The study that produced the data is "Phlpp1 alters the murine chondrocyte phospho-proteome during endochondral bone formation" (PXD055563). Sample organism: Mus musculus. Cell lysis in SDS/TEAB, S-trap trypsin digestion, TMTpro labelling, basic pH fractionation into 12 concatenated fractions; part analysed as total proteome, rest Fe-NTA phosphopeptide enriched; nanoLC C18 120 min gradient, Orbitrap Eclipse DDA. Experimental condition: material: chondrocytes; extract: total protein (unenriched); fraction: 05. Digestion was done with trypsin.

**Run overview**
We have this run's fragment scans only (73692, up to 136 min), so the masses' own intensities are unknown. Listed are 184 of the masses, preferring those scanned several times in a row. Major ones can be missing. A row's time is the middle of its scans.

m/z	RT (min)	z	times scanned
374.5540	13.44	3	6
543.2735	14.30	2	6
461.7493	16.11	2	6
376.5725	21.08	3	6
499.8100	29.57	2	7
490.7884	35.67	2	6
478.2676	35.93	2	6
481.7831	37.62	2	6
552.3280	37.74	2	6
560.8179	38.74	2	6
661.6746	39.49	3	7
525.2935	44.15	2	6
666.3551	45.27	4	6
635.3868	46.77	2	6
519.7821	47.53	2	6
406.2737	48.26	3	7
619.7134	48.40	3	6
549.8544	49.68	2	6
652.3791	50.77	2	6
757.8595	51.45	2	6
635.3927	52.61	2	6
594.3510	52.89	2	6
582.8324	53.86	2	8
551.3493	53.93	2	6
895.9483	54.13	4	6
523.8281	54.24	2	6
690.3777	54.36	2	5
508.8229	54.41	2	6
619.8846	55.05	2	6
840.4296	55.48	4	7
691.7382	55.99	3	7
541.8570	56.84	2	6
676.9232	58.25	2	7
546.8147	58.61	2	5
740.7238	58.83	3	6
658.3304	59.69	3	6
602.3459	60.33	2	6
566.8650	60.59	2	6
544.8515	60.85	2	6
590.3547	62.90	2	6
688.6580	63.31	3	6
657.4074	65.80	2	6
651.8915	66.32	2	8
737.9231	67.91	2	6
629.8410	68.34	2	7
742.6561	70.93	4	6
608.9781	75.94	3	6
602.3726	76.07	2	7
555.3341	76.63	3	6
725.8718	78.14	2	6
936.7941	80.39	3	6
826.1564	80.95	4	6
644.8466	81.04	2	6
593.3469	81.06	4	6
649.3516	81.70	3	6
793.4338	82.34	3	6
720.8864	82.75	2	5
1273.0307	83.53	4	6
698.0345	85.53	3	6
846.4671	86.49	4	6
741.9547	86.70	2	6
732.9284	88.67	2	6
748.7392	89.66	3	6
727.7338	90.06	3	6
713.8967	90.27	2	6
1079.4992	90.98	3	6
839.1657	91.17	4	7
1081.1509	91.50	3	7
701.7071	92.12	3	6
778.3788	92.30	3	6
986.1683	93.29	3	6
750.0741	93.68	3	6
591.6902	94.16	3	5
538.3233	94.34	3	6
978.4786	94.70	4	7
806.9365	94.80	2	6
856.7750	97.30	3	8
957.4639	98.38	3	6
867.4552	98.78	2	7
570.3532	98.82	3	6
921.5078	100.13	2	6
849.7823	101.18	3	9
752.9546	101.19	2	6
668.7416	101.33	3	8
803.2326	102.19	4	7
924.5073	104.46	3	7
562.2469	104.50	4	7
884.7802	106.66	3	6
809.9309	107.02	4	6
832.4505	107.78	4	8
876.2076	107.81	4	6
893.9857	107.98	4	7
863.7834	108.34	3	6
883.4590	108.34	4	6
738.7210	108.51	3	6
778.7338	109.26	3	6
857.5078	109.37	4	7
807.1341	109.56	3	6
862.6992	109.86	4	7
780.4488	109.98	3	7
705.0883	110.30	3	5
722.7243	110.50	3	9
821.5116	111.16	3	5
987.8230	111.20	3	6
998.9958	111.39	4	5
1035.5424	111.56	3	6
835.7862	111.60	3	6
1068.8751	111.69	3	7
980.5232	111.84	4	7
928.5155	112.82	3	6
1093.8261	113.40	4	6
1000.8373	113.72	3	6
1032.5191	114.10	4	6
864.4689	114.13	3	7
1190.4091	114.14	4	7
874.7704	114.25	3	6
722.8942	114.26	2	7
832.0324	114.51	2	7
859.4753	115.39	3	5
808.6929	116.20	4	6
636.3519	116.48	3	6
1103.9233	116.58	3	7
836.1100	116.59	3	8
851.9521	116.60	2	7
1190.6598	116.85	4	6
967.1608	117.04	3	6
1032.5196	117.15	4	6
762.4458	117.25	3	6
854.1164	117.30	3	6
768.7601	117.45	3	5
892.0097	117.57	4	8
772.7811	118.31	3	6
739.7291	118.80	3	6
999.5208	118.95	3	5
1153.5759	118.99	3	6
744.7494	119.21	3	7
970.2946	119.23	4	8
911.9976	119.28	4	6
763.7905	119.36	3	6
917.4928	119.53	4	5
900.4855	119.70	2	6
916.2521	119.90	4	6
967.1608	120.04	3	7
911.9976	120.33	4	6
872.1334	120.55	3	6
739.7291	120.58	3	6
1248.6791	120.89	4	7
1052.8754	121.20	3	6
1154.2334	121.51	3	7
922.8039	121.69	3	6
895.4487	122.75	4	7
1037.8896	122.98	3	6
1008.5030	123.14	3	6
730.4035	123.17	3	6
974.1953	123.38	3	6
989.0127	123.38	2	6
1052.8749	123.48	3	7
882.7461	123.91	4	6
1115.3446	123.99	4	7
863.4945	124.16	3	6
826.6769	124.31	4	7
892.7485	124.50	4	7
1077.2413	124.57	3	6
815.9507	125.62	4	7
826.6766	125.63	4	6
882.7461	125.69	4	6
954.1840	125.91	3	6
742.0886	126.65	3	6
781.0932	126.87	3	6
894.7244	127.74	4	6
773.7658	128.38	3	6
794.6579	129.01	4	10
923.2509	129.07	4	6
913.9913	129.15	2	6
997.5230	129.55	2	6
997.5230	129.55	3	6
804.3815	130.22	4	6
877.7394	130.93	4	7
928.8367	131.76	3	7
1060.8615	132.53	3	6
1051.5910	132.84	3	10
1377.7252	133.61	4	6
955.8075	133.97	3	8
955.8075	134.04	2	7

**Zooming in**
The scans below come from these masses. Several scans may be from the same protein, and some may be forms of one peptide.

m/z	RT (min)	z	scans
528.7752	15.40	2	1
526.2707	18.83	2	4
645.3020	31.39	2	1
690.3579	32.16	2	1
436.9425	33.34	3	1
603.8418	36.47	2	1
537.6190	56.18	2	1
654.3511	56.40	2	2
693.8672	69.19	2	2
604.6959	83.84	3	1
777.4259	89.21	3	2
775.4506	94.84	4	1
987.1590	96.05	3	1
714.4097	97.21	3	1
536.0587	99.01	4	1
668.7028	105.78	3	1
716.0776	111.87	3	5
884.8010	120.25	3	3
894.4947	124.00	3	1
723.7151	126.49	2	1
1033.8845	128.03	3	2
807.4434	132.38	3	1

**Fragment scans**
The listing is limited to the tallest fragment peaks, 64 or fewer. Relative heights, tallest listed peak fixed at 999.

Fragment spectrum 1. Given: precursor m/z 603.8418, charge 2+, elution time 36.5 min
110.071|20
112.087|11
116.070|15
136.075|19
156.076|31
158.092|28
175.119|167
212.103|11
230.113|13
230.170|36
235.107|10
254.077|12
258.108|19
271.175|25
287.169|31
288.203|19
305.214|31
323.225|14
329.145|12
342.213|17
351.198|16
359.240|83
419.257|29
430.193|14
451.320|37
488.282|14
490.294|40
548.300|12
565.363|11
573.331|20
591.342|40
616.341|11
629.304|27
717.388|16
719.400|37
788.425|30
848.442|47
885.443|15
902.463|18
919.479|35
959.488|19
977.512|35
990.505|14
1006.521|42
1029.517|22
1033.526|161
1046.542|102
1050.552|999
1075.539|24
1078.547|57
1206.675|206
Identified fragments: y1 (175.119); y2 (288.203); y3 (359.240); y4 (488.282); y5 (616.341); y6 (717.388); y7 (788.425); b1 (419.257); b2 (490.294); b3 (591.342); b4 (719.400); b5 (848.442); b6 (919.479); y1-17 (158.092); y2-17 (271.175); y3-17 (342.213); b3-18 (573.331); prec (1206.675); int QEA (329.145); int ATQE (430.193); Imm-R-17 (112.087); cleaved tag (305.214)
Possible sequences:
1. [TMTpro]-NATQEALR	0.99
Protein: Carbohydrate sulfotransferase 11 (Chst11, Q9JME2)

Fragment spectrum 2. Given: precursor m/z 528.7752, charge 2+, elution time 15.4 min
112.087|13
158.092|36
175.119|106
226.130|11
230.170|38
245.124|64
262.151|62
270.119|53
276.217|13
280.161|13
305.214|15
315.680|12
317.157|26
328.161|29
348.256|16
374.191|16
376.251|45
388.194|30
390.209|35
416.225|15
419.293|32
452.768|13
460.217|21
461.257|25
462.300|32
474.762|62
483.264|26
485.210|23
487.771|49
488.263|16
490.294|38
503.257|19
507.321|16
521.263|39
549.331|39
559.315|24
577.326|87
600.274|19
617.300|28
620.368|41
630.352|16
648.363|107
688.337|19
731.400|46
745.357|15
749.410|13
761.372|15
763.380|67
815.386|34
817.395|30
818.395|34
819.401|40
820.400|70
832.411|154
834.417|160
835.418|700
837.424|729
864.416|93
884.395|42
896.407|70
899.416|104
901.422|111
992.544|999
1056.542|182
Identified fragments: y1 (175.119); y2 (262.151); b1 (376.251); b2 (490.294); b3 (577.326); b4 (648.363); y1-17 (158.092); y2-17 (245.124); y4-64 (416.225); y5-64 (503.257); y6-64 (617.300); b3-18 (559.315); b4-18 (630.352); b5-64 (731.400); b6-18 (864.416); a1 (348.256); a2 (462.300); a3 (549.331); a4 (620.368); prec (1056.542); Imm-R-17 (112.087); cleaved tag (305.214)
Possible sequences:
1. [TMTpro]-ANSAM[Oxidation]SR	0.90
Protein: Carbohydrate sulfotransferase 11 (Chst11, Q9JME2)

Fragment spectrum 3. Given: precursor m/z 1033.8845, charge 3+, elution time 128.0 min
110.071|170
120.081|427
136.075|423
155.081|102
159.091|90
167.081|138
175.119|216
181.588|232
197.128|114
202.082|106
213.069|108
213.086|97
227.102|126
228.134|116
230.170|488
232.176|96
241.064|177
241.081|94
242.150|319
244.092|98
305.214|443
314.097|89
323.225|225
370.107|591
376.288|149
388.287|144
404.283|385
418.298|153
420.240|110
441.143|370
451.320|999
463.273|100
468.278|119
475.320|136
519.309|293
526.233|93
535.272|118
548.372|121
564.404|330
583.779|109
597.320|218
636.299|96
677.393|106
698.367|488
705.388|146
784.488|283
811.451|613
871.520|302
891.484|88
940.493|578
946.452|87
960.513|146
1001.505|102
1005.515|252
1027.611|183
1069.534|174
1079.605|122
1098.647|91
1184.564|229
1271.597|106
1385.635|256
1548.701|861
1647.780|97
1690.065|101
Identified fragments: y1 (451.320); y2 (564.404); y4 (784.488); y5 (871.520); y7 (1027.611); y8 (1098.647); b1 (468.278); b2 (597.320); b3 (698.367); b4 (811.451); b5 (940.493); b6 (1069.534); b7 (1184.564); b8 (1271.597); b9 (1385.635); b10 (1548.701); b11 (1647.780); int SN (202.082); int AGV (228.134); int LQ (242.150); Imm-Y (136.075); cleaved tag (305.214)
Possible sequences:
1. [TMTpro]-YETLEEDSNYVLQLAGVSGYLK[TMTpro]	0.99
Protein: Carbohydrate sulfotransferase 11 (Chst11, Q9JME2)

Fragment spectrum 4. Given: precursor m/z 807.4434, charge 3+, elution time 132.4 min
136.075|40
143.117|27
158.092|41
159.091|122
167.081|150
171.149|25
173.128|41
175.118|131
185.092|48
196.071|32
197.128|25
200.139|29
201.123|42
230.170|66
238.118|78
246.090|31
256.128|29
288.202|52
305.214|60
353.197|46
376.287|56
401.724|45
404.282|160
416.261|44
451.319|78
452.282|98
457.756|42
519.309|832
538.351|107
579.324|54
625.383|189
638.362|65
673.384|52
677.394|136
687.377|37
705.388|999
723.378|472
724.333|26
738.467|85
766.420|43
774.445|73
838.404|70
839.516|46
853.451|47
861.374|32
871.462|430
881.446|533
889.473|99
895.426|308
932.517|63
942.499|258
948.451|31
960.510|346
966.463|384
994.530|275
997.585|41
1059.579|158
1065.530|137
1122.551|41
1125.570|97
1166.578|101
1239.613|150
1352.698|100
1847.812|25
Identified fragments: y1 (451.319); y2 (538.351); y3 (625.383); y4 (738.467); y5 (839.516); y7 (997.585); b1 (452.282); b2 (638.362); b3 (766.420); b4 (881.446); b5 (994.530); b6 (1125.570); b7 (1239.613); b8 (1352.698); y11-17^2+ (705.388); a4 (853.451); Imm-W (159.091); cleaved tag (305.214)
Possible sequences:
1. [TMTpro]-FWQDLMNIAGTTLSSK[TMTpro]	0.99
Protein: T-complex protein 1 subunit beta (Cct2, P80314)

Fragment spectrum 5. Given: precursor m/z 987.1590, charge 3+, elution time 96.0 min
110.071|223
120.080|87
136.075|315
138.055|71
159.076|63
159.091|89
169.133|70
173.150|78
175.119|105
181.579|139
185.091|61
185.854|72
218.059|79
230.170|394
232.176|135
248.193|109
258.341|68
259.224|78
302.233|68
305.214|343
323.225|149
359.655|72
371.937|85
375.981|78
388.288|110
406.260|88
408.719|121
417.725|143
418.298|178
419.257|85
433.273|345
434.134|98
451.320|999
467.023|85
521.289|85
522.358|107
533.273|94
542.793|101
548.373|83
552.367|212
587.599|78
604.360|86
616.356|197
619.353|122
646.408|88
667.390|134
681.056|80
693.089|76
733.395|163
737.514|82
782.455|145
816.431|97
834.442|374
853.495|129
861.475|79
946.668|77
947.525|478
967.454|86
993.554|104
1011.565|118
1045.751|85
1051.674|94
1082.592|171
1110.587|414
Identified fragments: y1 (451.320); y2 (552.367); y4 (782.455); y5 (853.495); y7 (1011.565); b1 (433.273); b2 (619.353); b3 (733.395); b4 (834.442); b5 (947.525); b6 (1110.587); y7-18 (993.554); b4-18 (816.431); a6 (1082.592); int GT (159.076); int C[Carbamidomethyl]G (218.059); int C[Carbamidomethyl]GTD (434.134); Imm-Y (136.075); Imm-W (159.091); cleaved tag (305.214)
Possible sequences:
1. [TMTpro]-QWNTLYLC[Carbamidomethyl]GTDEYGTATETK[TMTpro]	0.99
Protein: Methionine--tRNA ligase, cytoplasmic (Mars1, Q68FL6)

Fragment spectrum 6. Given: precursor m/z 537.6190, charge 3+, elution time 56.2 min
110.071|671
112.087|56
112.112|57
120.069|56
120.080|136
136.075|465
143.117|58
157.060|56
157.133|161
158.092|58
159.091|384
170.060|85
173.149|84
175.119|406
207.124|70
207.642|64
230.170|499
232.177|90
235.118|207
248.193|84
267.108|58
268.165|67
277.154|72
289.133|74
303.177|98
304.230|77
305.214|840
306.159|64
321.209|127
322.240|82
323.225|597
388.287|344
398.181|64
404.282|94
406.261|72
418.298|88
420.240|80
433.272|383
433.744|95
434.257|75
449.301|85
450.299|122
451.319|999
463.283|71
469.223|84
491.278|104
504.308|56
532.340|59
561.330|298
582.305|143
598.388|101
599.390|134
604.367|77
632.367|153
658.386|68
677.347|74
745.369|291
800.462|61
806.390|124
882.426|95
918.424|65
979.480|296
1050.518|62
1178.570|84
Identified fragments: y1 (175.119); y2 (306.159); y3 (469.223); y4 (582.305); y5 (745.369); y6 (882.426); y7 (979.480); y8 (1050.518); y9 (1178.570); b1 (433.272); b2 (561.330); b3 (632.367); b5^2+ (433.744); y1-17 (158.092); y2-17 (289.133); int PHY (398.181); Imm-H (110.071); Imm-R-17 (112.087); Imm-Y (136.075); cleaved tag (305.214)
Possible sequences:
1. [TMTpro]-QQAPHYLYMR	0.99
Protein: Ribosomal RNA-processing protein 7 homolog A (Rrp7a, Q9D1C9)

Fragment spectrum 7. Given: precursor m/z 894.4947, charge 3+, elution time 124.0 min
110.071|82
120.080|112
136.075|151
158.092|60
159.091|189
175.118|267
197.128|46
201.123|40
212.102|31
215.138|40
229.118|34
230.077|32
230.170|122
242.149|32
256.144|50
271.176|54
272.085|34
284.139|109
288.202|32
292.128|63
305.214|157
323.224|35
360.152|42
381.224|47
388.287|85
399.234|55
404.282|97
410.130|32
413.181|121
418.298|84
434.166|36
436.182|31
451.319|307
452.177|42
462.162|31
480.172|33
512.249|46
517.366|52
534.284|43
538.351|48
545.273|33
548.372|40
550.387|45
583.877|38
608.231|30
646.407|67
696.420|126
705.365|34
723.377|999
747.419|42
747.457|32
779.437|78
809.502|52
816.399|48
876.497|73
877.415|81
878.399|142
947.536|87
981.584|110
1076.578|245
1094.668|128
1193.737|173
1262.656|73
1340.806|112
Identified fragments: y1 (451.319); y2 (538.351); y4 (696.420); y5 (809.502); b1 (404.282); b2 (517.366); b3 (646.407); b4 (747.457); b5 (876.497); b6 (947.536); b7 (1076.578); b8 (1262.656); int PWE (413.181); int EWVP (512.249); Imm-W (159.091); cleaved tag (305.214)
Possible sequences:
1. [TMTpro]-VLETEAEWVPWEVIGTSK[TMTpro]	0.99
Protein: EH domain-binding protein 1-like protein 1 (Ehbp1l1, Q99MS7)

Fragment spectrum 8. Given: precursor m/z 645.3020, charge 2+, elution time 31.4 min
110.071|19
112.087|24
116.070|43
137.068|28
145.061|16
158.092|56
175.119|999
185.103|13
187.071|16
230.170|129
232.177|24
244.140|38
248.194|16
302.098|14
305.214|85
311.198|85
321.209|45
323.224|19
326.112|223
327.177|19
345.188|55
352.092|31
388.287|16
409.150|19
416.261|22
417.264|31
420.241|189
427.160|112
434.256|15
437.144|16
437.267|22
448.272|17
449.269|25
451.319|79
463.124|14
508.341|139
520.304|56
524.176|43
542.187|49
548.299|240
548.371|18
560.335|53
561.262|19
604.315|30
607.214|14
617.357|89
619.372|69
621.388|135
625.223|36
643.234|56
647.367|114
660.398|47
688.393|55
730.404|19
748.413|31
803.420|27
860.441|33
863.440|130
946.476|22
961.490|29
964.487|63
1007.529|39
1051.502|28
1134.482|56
Identified fragments: y1 (175.119); y2 (326.112); y3 (427.160); y4 (542.187); y5 (643.234); b1 (420.241); b2 (548.299); b3 (647.367); b4 (748.413); b5 (863.440); b6 (964.487); y1-17 (158.092); y3-18 (409.150); y4-18 (524.176); y5-18 (625.223); b4-18 (730.404); b6-18 (946.476); a2 (520.304); a3 (619.372); Imm-R-17 (112.087); cleaved tag (305.214)
Possible sequences:
1. [TMTpro]-DQVTDTC[Trioxidation]R	0.90
Protein: Carbohydrate sulfotransferase 11 (Chst11, Q9JME2)

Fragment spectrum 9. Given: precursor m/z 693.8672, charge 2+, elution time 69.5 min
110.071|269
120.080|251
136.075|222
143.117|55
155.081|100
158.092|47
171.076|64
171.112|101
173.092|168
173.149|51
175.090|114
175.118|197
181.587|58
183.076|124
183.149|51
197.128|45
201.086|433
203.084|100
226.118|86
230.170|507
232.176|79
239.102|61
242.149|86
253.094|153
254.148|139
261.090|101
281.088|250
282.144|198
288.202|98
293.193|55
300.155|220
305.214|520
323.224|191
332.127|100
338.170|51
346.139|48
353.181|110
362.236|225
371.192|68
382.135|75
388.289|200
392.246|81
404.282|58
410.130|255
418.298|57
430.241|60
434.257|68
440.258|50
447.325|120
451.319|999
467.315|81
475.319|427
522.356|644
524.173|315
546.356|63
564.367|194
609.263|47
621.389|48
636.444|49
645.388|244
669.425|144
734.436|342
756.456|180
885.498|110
Identified fragments: y1 (451.319); y2 (522.356); y3 (669.425); y4 (756.456); y5 (885.498); b2 (201.086); b3 (300.155); b4 (371.192); b2-18 (183.076); b3-18 (282.144); b4-18 (353.181); a2 (173.092); int AVA (242.149); int AME (332.127); Imm-F (120.080); cleaved tag (305.214)
Possible sequences:
1. EAVAMESFAK[TMTpro]	0.99
Protein: T-complex protein 1 subunit beta (Cct2, P80314)

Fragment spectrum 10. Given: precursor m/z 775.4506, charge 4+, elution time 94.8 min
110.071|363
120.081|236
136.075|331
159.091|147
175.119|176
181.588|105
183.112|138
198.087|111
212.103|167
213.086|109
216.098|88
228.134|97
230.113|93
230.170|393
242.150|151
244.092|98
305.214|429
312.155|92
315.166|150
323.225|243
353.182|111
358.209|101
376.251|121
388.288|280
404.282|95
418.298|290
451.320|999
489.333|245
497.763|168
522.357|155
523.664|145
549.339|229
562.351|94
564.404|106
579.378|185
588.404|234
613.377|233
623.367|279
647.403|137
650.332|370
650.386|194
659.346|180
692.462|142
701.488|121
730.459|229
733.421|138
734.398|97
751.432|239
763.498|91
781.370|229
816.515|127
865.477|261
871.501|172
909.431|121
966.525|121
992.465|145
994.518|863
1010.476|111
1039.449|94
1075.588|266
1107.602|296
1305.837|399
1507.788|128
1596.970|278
Identified fragments: y1 (451.320); y3 (623.367); y4 (751.432); b1 (376.251); b2 (489.333); b3 (588.404); b4 (701.488); b5 (816.515); b7 (1305.837); b9^2+ (730.459); b10 (1596.970); b12^3+ (613.377); y4-18 (733.421); y4-17 (734.398); Imm-H (110.071); Imm-F (120.081); Imm-Y (136.075); cleaved tag (305.214)
Possible sequences:
1. [TMTpro]-ALVLN[Deamidated]GK[TMTpro]PGHLQFYSLQGDK[TMTpro]	0.99
Protein: WD repeat-containing protein 75 (Wdr75, Q3U821)

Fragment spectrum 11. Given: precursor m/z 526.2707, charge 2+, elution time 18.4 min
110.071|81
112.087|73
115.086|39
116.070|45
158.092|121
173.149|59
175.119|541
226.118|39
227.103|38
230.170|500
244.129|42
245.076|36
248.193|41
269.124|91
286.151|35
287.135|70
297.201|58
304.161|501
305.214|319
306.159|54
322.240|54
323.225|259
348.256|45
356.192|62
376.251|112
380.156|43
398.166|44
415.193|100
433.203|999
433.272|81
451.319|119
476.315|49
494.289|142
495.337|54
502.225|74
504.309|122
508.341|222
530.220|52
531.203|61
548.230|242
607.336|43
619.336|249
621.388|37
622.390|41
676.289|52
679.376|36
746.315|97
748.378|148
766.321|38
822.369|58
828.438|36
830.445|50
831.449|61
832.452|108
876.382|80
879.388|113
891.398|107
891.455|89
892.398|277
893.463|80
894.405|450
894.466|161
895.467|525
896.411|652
Identified fragments: y1 (175.119); y2 (304.161); y3 (433.203); y4 (548.230); y6 (676.289); b1 (376.251); b2 (433.272); b3 (504.309); b4 (619.336); b5 (748.378); y1-17 (158.092); y2-18 (286.151); y2-17 (287.135); y3-18 (415.193); y4-18 (530.220); y4-17 (531.203); a1 (348.256); a3 (476.315); Imm-R-17 (112.087); cleaved tag (305.214)
Possible sequences:
1. [TMTpro]-AGADEER	0.99
Protein: T-complex protein 1 subunit beta (Cct2, P80314)

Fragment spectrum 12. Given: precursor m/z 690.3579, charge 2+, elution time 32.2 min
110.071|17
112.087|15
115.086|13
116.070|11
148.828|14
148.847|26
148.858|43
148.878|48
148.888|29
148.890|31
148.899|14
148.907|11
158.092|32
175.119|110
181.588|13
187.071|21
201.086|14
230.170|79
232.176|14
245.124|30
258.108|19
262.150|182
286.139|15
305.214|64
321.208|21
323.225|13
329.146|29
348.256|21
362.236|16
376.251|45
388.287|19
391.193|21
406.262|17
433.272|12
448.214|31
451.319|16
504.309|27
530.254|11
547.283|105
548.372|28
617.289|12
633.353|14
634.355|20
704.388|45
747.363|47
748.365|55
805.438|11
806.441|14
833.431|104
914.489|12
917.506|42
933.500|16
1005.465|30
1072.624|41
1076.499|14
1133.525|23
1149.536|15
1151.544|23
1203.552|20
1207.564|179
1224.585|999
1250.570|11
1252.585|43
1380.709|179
Identified fragments: y1 (175.119); y2 (262.150); y3 (391.193); y4 (448.214); y5 (547.283); y7 (747.363); b1 (376.251); b2 (504.309); b3 (633.353); b4 (704.388); b5 (833.431); y1-17 (158.092); y2-17 (245.124); y5-17 (530.254); b6-18 (914.489); a1 (348.256); a5 (805.438); int EVG (286.139); int QEA (329.146); Imm-R-17 (112.087); cleaved tag (305.214)
Possible sequences:
1. [TMTpro]-AQEAEVGESR	0.99
Protein: EH domain-binding protein 1-like protein 1 (Ehbp1l1, Q99MS7)

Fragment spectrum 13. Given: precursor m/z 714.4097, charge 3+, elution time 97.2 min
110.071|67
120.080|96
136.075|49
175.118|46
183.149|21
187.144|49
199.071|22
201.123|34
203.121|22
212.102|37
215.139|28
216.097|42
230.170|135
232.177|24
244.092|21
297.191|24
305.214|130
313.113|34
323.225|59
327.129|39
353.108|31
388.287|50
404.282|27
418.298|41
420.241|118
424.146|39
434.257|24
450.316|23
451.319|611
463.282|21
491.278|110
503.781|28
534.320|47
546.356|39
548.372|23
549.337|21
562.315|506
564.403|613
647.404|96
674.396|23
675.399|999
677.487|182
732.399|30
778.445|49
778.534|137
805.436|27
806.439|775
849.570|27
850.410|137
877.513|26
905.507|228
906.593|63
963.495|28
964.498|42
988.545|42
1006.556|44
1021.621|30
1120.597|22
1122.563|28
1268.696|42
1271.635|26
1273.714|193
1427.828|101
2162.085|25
Identified fragments: y1 (451.319); y2 (564.403); y3 (677.487); y4 (778.534); y5 (849.570); y6 (906.593); y7 (1021.621); b1 (420.241); b2 (491.278); b3 (562.315); b4 (675.399); b5 (806.439); b6 (905.507); b7 (1006.556); b8 (1120.597); b7-18 (988.545); a2 (463.282); a3 (534.320); a4 (647.404); a5 (778.445); a6 (877.513); int TI-28 (187.144); int VT (201.123); int TI (215.139); int TN (216.097); int DGA (244.092); cleaved tag (305.214)
Possible sequences:
1. [TMTpro]-DAALMVTNDGATILK[TMTpro]	0.99
Protein: T-complex protein 1 subunit beta (Cct2, P80314)

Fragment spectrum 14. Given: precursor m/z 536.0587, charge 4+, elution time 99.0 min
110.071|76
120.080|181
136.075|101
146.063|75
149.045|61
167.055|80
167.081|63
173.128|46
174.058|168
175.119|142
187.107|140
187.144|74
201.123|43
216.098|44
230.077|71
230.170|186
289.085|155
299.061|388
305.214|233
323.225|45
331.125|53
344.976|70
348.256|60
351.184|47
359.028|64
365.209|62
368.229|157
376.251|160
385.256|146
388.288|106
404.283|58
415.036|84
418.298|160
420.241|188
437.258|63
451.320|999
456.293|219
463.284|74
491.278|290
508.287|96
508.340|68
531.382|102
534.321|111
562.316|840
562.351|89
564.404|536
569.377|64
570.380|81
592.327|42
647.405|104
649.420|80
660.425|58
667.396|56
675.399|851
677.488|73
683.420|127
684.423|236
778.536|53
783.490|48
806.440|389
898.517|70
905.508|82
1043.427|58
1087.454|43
The same neutral mass as scan 13, in a different charge state, but 2 min later. Recurring here: scan 13's b3, b4, b5, b6, y1, y2, y3 and y4.
Identified fragments: y1 (451.320); y2 (564.404); y3 (677.488); y4 (778.536); b1 (420.241); b2 (491.278); b3 (562.316); b4 (675.399); b5 (806.440); b6 (905.508); a2 (463.284); a3 (534.321); a4 (647.405); int VT-28 (173.128); int VT (201.123); int TN (216.098); int ND (230.077); int TND (331.125); cleaved tag (305.214)
Possible sequences:
1. [TMTpro]-DAALMVTNDGATILK[TMTpro]	0.99
Protein: T-complex protein 1 subunit beta (Cct2, P80314)

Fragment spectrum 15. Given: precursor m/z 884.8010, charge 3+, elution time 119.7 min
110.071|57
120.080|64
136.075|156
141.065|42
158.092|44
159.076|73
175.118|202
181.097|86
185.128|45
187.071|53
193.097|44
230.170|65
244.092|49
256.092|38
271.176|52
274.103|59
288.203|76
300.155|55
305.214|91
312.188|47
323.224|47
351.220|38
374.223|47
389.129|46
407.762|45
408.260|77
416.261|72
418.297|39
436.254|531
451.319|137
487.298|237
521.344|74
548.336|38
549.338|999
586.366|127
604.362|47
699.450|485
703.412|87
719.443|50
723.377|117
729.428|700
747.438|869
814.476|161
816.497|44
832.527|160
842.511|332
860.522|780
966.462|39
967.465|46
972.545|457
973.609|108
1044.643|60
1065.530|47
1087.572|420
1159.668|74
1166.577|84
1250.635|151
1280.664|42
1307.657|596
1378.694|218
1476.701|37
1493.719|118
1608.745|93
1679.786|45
Identified fragments: y1 (175.118); y2 (288.203); y3 (416.261); y4 (487.298); y5 (586.366); y6 (699.450); y7 (814.476); y9 (972.545); y10 (1087.572); y11 (1250.635); y12 (1307.657); y13 (1378.694); y14 (1493.719); y15 (1608.745); y16 (1679.786); b1 (436.254); b2 (549.338); b4 (747.438); b5 (860.522); b6 (973.609); b7 (1044.643); b8 (1159.668); y1-17 (158.092); y2-17 (271.176); y14-17 (1476.701); b4-18 (729.428); b5-18 (842.511); a1 (408.260); a2 (521.344); a4 (719.443); a5 (832.527); int SA-18 (141.065); int SA (159.076); int IA (185.128); int AD (187.071); int N[Deamidated]AG (244.092); int DSA-18 (256.092); int DSA (274.103); int IAD (300.155); int DSAD (389.129); Imm-Y (136.075); cleaved tag (305.214)
Possible sequences:
1. [TMTpro]-MLPTIIADN[Deamidated]AGYDSADLVAQLR	0.99
Protein: T-complex protein 1 subunit beta (Cct2, P80314)

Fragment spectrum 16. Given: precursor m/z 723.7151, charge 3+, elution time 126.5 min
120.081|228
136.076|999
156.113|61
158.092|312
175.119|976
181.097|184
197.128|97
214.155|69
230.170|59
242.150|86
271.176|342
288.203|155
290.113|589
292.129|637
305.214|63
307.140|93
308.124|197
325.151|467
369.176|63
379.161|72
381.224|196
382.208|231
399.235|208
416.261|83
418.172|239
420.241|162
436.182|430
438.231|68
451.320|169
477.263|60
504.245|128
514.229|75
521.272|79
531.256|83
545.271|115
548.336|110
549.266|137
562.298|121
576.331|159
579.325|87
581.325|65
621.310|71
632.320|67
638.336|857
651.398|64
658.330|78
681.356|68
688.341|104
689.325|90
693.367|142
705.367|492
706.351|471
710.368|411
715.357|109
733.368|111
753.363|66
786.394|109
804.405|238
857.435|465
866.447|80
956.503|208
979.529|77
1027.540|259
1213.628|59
Identified fragments: y1 (175.119); y5 (638.336); y6 (753.363); y7 (866.447); y8 (979.529); y10 (1213.628); b2 (581.325); b3 (710.368); b4 (857.435); b5 (956.503); b6 (1027.540); y1-17 (158.092); y5-17 (621.310); y13-17^2+ (786.394); Imm-F (120.081); Imm-Y (136.076); cleaved tag (305.214)
Possible sequences:
1. [TMTpro]-FEEFVAYLIDPHTQR	0.99
Protein: Carbohydrate sulfotransferase 11 (Chst11, Q9JME2)

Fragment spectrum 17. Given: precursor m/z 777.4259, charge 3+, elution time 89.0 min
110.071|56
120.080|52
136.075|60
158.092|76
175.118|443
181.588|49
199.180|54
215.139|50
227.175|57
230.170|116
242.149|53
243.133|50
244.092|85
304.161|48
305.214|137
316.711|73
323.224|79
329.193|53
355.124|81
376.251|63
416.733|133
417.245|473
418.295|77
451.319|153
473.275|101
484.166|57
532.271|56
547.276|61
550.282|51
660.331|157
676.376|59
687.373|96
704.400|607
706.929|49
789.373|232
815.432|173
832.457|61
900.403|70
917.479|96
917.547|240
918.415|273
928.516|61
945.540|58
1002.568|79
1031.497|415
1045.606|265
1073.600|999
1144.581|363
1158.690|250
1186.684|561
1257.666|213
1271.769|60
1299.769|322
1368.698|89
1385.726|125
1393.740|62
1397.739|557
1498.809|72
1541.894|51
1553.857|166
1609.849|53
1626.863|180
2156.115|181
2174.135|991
Identified fragments: y1 (175.118); y2 (304.161); y3 (417.245); y4 (532.271); y5 (660.331); y6 (789.373); y7 (918.415); y8 (1031.497); y9 (1144.581); y10 (1257.666); y11 (1385.726); y12 (1498.809); y13 (1626.863); b3 (704.400); b4 (832.457); b4^2+ (416.733); b5 (945.540); b5^2+ (473.275); b6 (1073.600); b7 (1186.684); b8 (1299.769); b9^2+ (706.929); b10 (1541.894); y1-17 (158.092); y7-18 (900.403); y11-17 (1368.698); y13-17 (1609.849); b3-17 (687.373); b4-17 (815.432); b5-17 (928.516); a5 (917.547); a6 (1045.606); a7 (1158.690); a8 (1271.769); int LL-28 (199.180); int IE-28 (215.139); int LL (227.175); int QL (242.149); int IE (243.133); int QD (244.092); cleaved tag (305.214)
Possible sequences:
1. [TMTpro]-RQDQLQLLIEEQDLER	0.99
Protein: EH domain-binding protein 1-like protein 1 (Ehbp1l1, Q99MS7)

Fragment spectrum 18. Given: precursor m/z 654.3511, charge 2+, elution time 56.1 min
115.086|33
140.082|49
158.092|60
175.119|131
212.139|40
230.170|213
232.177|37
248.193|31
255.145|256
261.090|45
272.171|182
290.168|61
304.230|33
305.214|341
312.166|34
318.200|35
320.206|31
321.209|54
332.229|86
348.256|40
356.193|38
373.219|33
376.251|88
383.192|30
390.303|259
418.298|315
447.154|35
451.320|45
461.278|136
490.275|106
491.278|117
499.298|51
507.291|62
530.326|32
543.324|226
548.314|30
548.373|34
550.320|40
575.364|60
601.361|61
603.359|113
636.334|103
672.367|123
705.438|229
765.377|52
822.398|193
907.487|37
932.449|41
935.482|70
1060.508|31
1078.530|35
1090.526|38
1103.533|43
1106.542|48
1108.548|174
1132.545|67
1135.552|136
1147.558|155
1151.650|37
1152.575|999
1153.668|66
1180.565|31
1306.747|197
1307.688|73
Identified fragments: y1 (175.119); y2 (272.171); y3 (373.219); y5 (543.324); y6 (672.367); y8 (932.449); b1 (376.251); b2 (507.291); b3 (636.334); b4 (765.377); b5 (822.398); b6 (935.482); y1-17 (158.092); y2-17 (255.145); y3-17 (356.193); a1 (348.256); a6 (907.487); prec (1307.688); int MEEG (447.154); cleaved tag (305.214)
Possible sequences:
1. [TMTpro]-AMEEGLTPR	0.99
Protein: Methionine--tRNA ligase, cytoplasmic (Mars1, Q68FL6)

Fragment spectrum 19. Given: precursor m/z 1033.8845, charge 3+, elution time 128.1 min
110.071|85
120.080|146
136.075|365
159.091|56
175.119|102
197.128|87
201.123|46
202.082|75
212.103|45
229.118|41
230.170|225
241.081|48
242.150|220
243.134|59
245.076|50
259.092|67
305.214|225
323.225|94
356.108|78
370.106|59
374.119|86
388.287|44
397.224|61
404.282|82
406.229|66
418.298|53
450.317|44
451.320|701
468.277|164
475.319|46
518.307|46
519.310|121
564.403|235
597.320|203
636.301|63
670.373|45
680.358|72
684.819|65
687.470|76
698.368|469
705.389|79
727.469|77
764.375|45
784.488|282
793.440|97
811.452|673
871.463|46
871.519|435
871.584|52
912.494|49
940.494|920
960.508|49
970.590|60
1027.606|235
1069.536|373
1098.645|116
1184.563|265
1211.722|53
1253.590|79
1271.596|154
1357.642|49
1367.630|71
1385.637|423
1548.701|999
The same precursor as scan 3 and at about the same time. Shared peaks include scan 3's b9, b10, y1, y2, y4, y5, y7 and y8.
Identified fragments: y1 (451.320); y2 (564.403); y3 (727.469); y4 (784.488); y5 (871.519); y6 (970.590); y7 (1027.606); y8 (1098.645); y9 (1211.722); b1 (468.277); b2 (597.320); b3 (698.368); b4 (811.452); b5 (940.494); b6 (1069.536); b7 (1184.563); b8 (1271.596); b9 (1385.637); b10 (1548.701); b3-18 (680.358); b4-18 (793.440); b8-18 (1253.590); b9-18 (1367.630); a3 (670.373); a5 (912.494); a9 (1357.642); int SN (202.082); int EE-18 (241.081); int LQ (242.150); int LE (243.134); int ED (245.076); int EE (259.092); int EED-18 (356.108); int EED (374.119); Imm-Y (136.075); cleaved tag (305.214)
Possible sequences:
1. [TMTpro]-YETLEEDSNYVLQLAGVSGYLK[TMTpro]	0.99
Protein: Carbohydrate sulfotransferase 11 (Chst11, Q9JME2)

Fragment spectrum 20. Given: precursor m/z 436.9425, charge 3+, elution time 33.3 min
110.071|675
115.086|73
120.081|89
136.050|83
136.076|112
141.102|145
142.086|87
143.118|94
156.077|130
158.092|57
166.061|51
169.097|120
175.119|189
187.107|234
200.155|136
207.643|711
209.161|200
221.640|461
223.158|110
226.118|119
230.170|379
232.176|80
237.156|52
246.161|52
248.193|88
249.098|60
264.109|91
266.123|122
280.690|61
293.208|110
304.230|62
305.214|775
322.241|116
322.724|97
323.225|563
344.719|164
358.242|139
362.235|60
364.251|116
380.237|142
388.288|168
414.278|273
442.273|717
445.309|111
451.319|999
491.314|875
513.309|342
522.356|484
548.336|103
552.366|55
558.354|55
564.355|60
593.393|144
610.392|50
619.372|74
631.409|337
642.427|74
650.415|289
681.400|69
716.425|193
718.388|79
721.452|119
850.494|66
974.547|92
Identified fragments: y1 (451.319); y2 (522.356); y3 (650.415); b1 (362.235); b3 (558.354); cleaved tag (305.214)
Possible sequences:
1. [TMTpro]-GVPTQAK[TMTpro]	0.85
Protein: Transforming growth factor beta-1-induced transcript 1 protein (Tgfb1i1, Q62219)

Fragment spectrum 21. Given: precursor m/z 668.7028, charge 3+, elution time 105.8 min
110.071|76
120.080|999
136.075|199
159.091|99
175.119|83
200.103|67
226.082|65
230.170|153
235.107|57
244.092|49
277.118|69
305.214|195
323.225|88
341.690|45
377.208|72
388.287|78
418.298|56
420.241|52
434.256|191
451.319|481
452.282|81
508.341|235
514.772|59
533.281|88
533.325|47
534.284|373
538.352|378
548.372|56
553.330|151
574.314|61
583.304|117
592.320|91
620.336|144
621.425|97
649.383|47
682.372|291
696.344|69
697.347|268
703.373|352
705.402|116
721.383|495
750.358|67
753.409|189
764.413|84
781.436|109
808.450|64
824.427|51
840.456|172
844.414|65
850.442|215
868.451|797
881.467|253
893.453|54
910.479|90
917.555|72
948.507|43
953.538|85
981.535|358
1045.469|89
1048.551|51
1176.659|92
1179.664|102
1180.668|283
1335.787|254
Identified fragments: y1 (451.319); y2 (538.352); y4 (781.436); y5 (910.479); b1 (434.256); b2 (620.336); b3 (721.383); b4 (868.451); b5 (981.535); y3-18 (649.383); y4-17 (764.413); y5-17 (893.453); b3-18 (703.373); b4-18 (850.442); a4 (840.456); a5 (953.538); int EN-18 (226.082); int EN (244.092); Imm-F (120.080); Imm-W (159.091); cleaved tag (305.214)
Possible sequences:
1. [TMTpro]-EWTFIIENESK[TMTpro]	0.99
Protein: EH domain-binding protein 1-like protein 1 (Ehbp1l1, Q99MS7)

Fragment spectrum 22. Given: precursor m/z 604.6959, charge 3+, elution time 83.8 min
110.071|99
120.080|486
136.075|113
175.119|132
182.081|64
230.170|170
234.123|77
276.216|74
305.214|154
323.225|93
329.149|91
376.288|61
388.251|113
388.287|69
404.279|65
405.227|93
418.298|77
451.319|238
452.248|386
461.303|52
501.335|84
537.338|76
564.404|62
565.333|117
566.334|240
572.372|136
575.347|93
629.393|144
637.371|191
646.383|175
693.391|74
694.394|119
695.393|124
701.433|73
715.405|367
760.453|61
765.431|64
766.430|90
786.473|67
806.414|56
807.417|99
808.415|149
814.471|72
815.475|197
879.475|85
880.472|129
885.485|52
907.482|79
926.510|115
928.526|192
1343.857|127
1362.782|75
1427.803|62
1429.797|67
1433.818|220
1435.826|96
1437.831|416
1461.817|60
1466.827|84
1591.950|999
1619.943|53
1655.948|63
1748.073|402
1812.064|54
Identified fragments: y1 (175.119); y3 (405.227); y8 (928.526); b1 (452.248); b7-64 (1343.857); b9-18 (1619.943); prec (1812.064); cleaved tag (305.214)
Possible sequences:
1. [TMTpro]-M[Oxidation]K[TMTpro]PALLEVMR	0.90
Protein: Carbohydrate sulfotransferase 11 (Chst11, Q9JME2)

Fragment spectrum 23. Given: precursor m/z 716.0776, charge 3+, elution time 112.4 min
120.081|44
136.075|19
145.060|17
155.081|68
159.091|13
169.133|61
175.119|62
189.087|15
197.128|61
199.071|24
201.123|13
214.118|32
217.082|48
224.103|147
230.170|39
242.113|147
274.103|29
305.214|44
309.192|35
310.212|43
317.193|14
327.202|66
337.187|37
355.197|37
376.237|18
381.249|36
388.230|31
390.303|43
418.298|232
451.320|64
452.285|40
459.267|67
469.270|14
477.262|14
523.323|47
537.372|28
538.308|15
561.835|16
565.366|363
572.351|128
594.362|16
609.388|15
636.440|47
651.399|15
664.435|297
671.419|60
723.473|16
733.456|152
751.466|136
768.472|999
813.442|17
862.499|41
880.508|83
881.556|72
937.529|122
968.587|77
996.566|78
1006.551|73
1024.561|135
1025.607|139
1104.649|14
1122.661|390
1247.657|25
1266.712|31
Identified fragments: y1 (175.119); y3 (317.193); y4 (388.230); y5 (459.267); y6 (572.351); y7 (671.419); y8 (768.472); y9 (881.556); y10 (968.587); y11 (1025.607); y12 (1122.661); y12^2+ (561.835); y14 (1266.712); b1 (418.298); b2 (565.366); b3 (664.435); b4 (751.466); b5 (880.508); b6 (937.529); b7 (1024.561); y12-18 (1104.649); b4-18 (733.456); b5-18 (862.499); b7-18 (1006.551); b10-18 (1247.657); a1 (390.303); a2 (537.372); a3 (636.440); a4 (723.473); a7 (996.566); int GS (145.060); int PG (155.081); int PV-28 (169.133); int SE-28 (189.087); int PV (197.128); int SE-18 (199.071); int SL (201.123); int AAA (214.118); int SE (217.082); int GSP-18 (224.103); int GSP (242.113); int SEG (274.103); int LPV (310.212); int LAAA (327.202); int PGSL (355.197); int PVLA (381.249); int PVLAA (452.285); int PVLAAA (523.323); Imm-F (120.081); cleaved tag (305.214)
Possible sequences:
1. [TMTpro]-LFVSEGSPGSLPVLAAAAR	0.99
Protein: Methionine--tRNA ligase, cytoplasmic (Mars1, Q68FL6)

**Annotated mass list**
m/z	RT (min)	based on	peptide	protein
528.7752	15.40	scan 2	[TMTpro]-ANSAM[Oxidation]SR	Chst11
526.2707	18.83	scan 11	[TMTpro]-AGADEER	Cct2
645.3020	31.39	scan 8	[TMTpro]-DQVTDTC[Trioxidation]R	Chst11
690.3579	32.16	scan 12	[TMTpro]-AQEAEVGESR	Ehbp1l1
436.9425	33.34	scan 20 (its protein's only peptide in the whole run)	[TMTpro]-GVPTQAK[TMTpro]	Tgfb1i1 (rests on one peptide)
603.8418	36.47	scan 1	[TMTpro]-NATQEALR	Chst11
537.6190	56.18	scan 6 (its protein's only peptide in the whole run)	[TMTpro]-QQAPHYLYMR	Rrp7a (rests on one peptide)
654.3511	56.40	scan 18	[TMTpro]-AMEEGLTPR	Mars1
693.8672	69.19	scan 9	EAVAMESFAK[TMTpro]	Cct2
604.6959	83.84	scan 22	[TMTpro]-M[Oxidation]K[TMTpro]PALLEVMR	Chst11
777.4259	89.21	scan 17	[TMTpro]-RQDQLQLLIEEQDLER	Ehbp1l1
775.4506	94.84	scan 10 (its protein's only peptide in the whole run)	[TMTpro]-ALVLN[Deamidated]GK[TMTpro]PGHLQFYSLQGDK[TMTpro]	Wdr75 (rests on one peptide)
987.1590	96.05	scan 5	[TMTpro]-QWNTLYLC[Carbamidomethyl]GTDEYGTATETK[TMTpro]	Mars1
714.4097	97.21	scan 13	[TMTpro]-DAALMVTNDGATILK[TMTpro]	Cct2
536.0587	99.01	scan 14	[TMTpro]-DAALMVTNDGATILK[TMTpro]	Cct2
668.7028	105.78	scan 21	[TMTpro]-EWTFIIENESK[TMTpro]	Ehbp1l1
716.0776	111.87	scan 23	[TMTpro]-LFVSEGSPGSLPVLAAAAR	Mars1
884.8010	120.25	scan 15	[TMTpro]-MLPTIIADN[Deamidated]AGYDSADLVAQLR	Cct2
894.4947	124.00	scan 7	[TMTpro]-VLETEAEWVPWEVIGTSK[TMTpro]	Ehbp1l1
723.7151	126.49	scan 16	[TMTpro]-FEEFVAYLIDPHTQR	Chst11
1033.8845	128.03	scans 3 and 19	[TMTpro]-YETLEEDSNYVLQLAGVSGYLK[TMTpro]	Chst11
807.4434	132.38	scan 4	[TMTpro]-FWQDLMNIAGTTLSSK[TMTpro]	Cct2

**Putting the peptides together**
- Scans 1, 2, 3, 8, 16, 19 and 22: 6 peptides of Carbohydrate sulfotransferase 11 (Chst11, Q9JME2). These scans cover residues 1-10, 83-97, 223-230, 237-251 and 279-300 of its 352 residues.
- Scans 4, 9, 11, 13, 14 and 15: 5 peptides of T-complex protein 1 subunit beta (Cct2, P80314). These scans cover residues 14-20, 58-72, 155-170, 432-441 and 445-466 of its 535 residues.
- Scans 5, 18 and 23: 3 peptides of Methionine--tRNA ligase, cytoplasmic (Mars1, Q68FL6). These scans cover residues 3-21 and 304-332 of its 902 residues.
- Scans 7, 12, 17 and 21: 4 peptides of EH domain-binding protein 1-like protein 1 (Ehbp1l1, Q99MS7). These scans cover residues 97-107, 548-575 and 1614-1629 of its 1716 residues.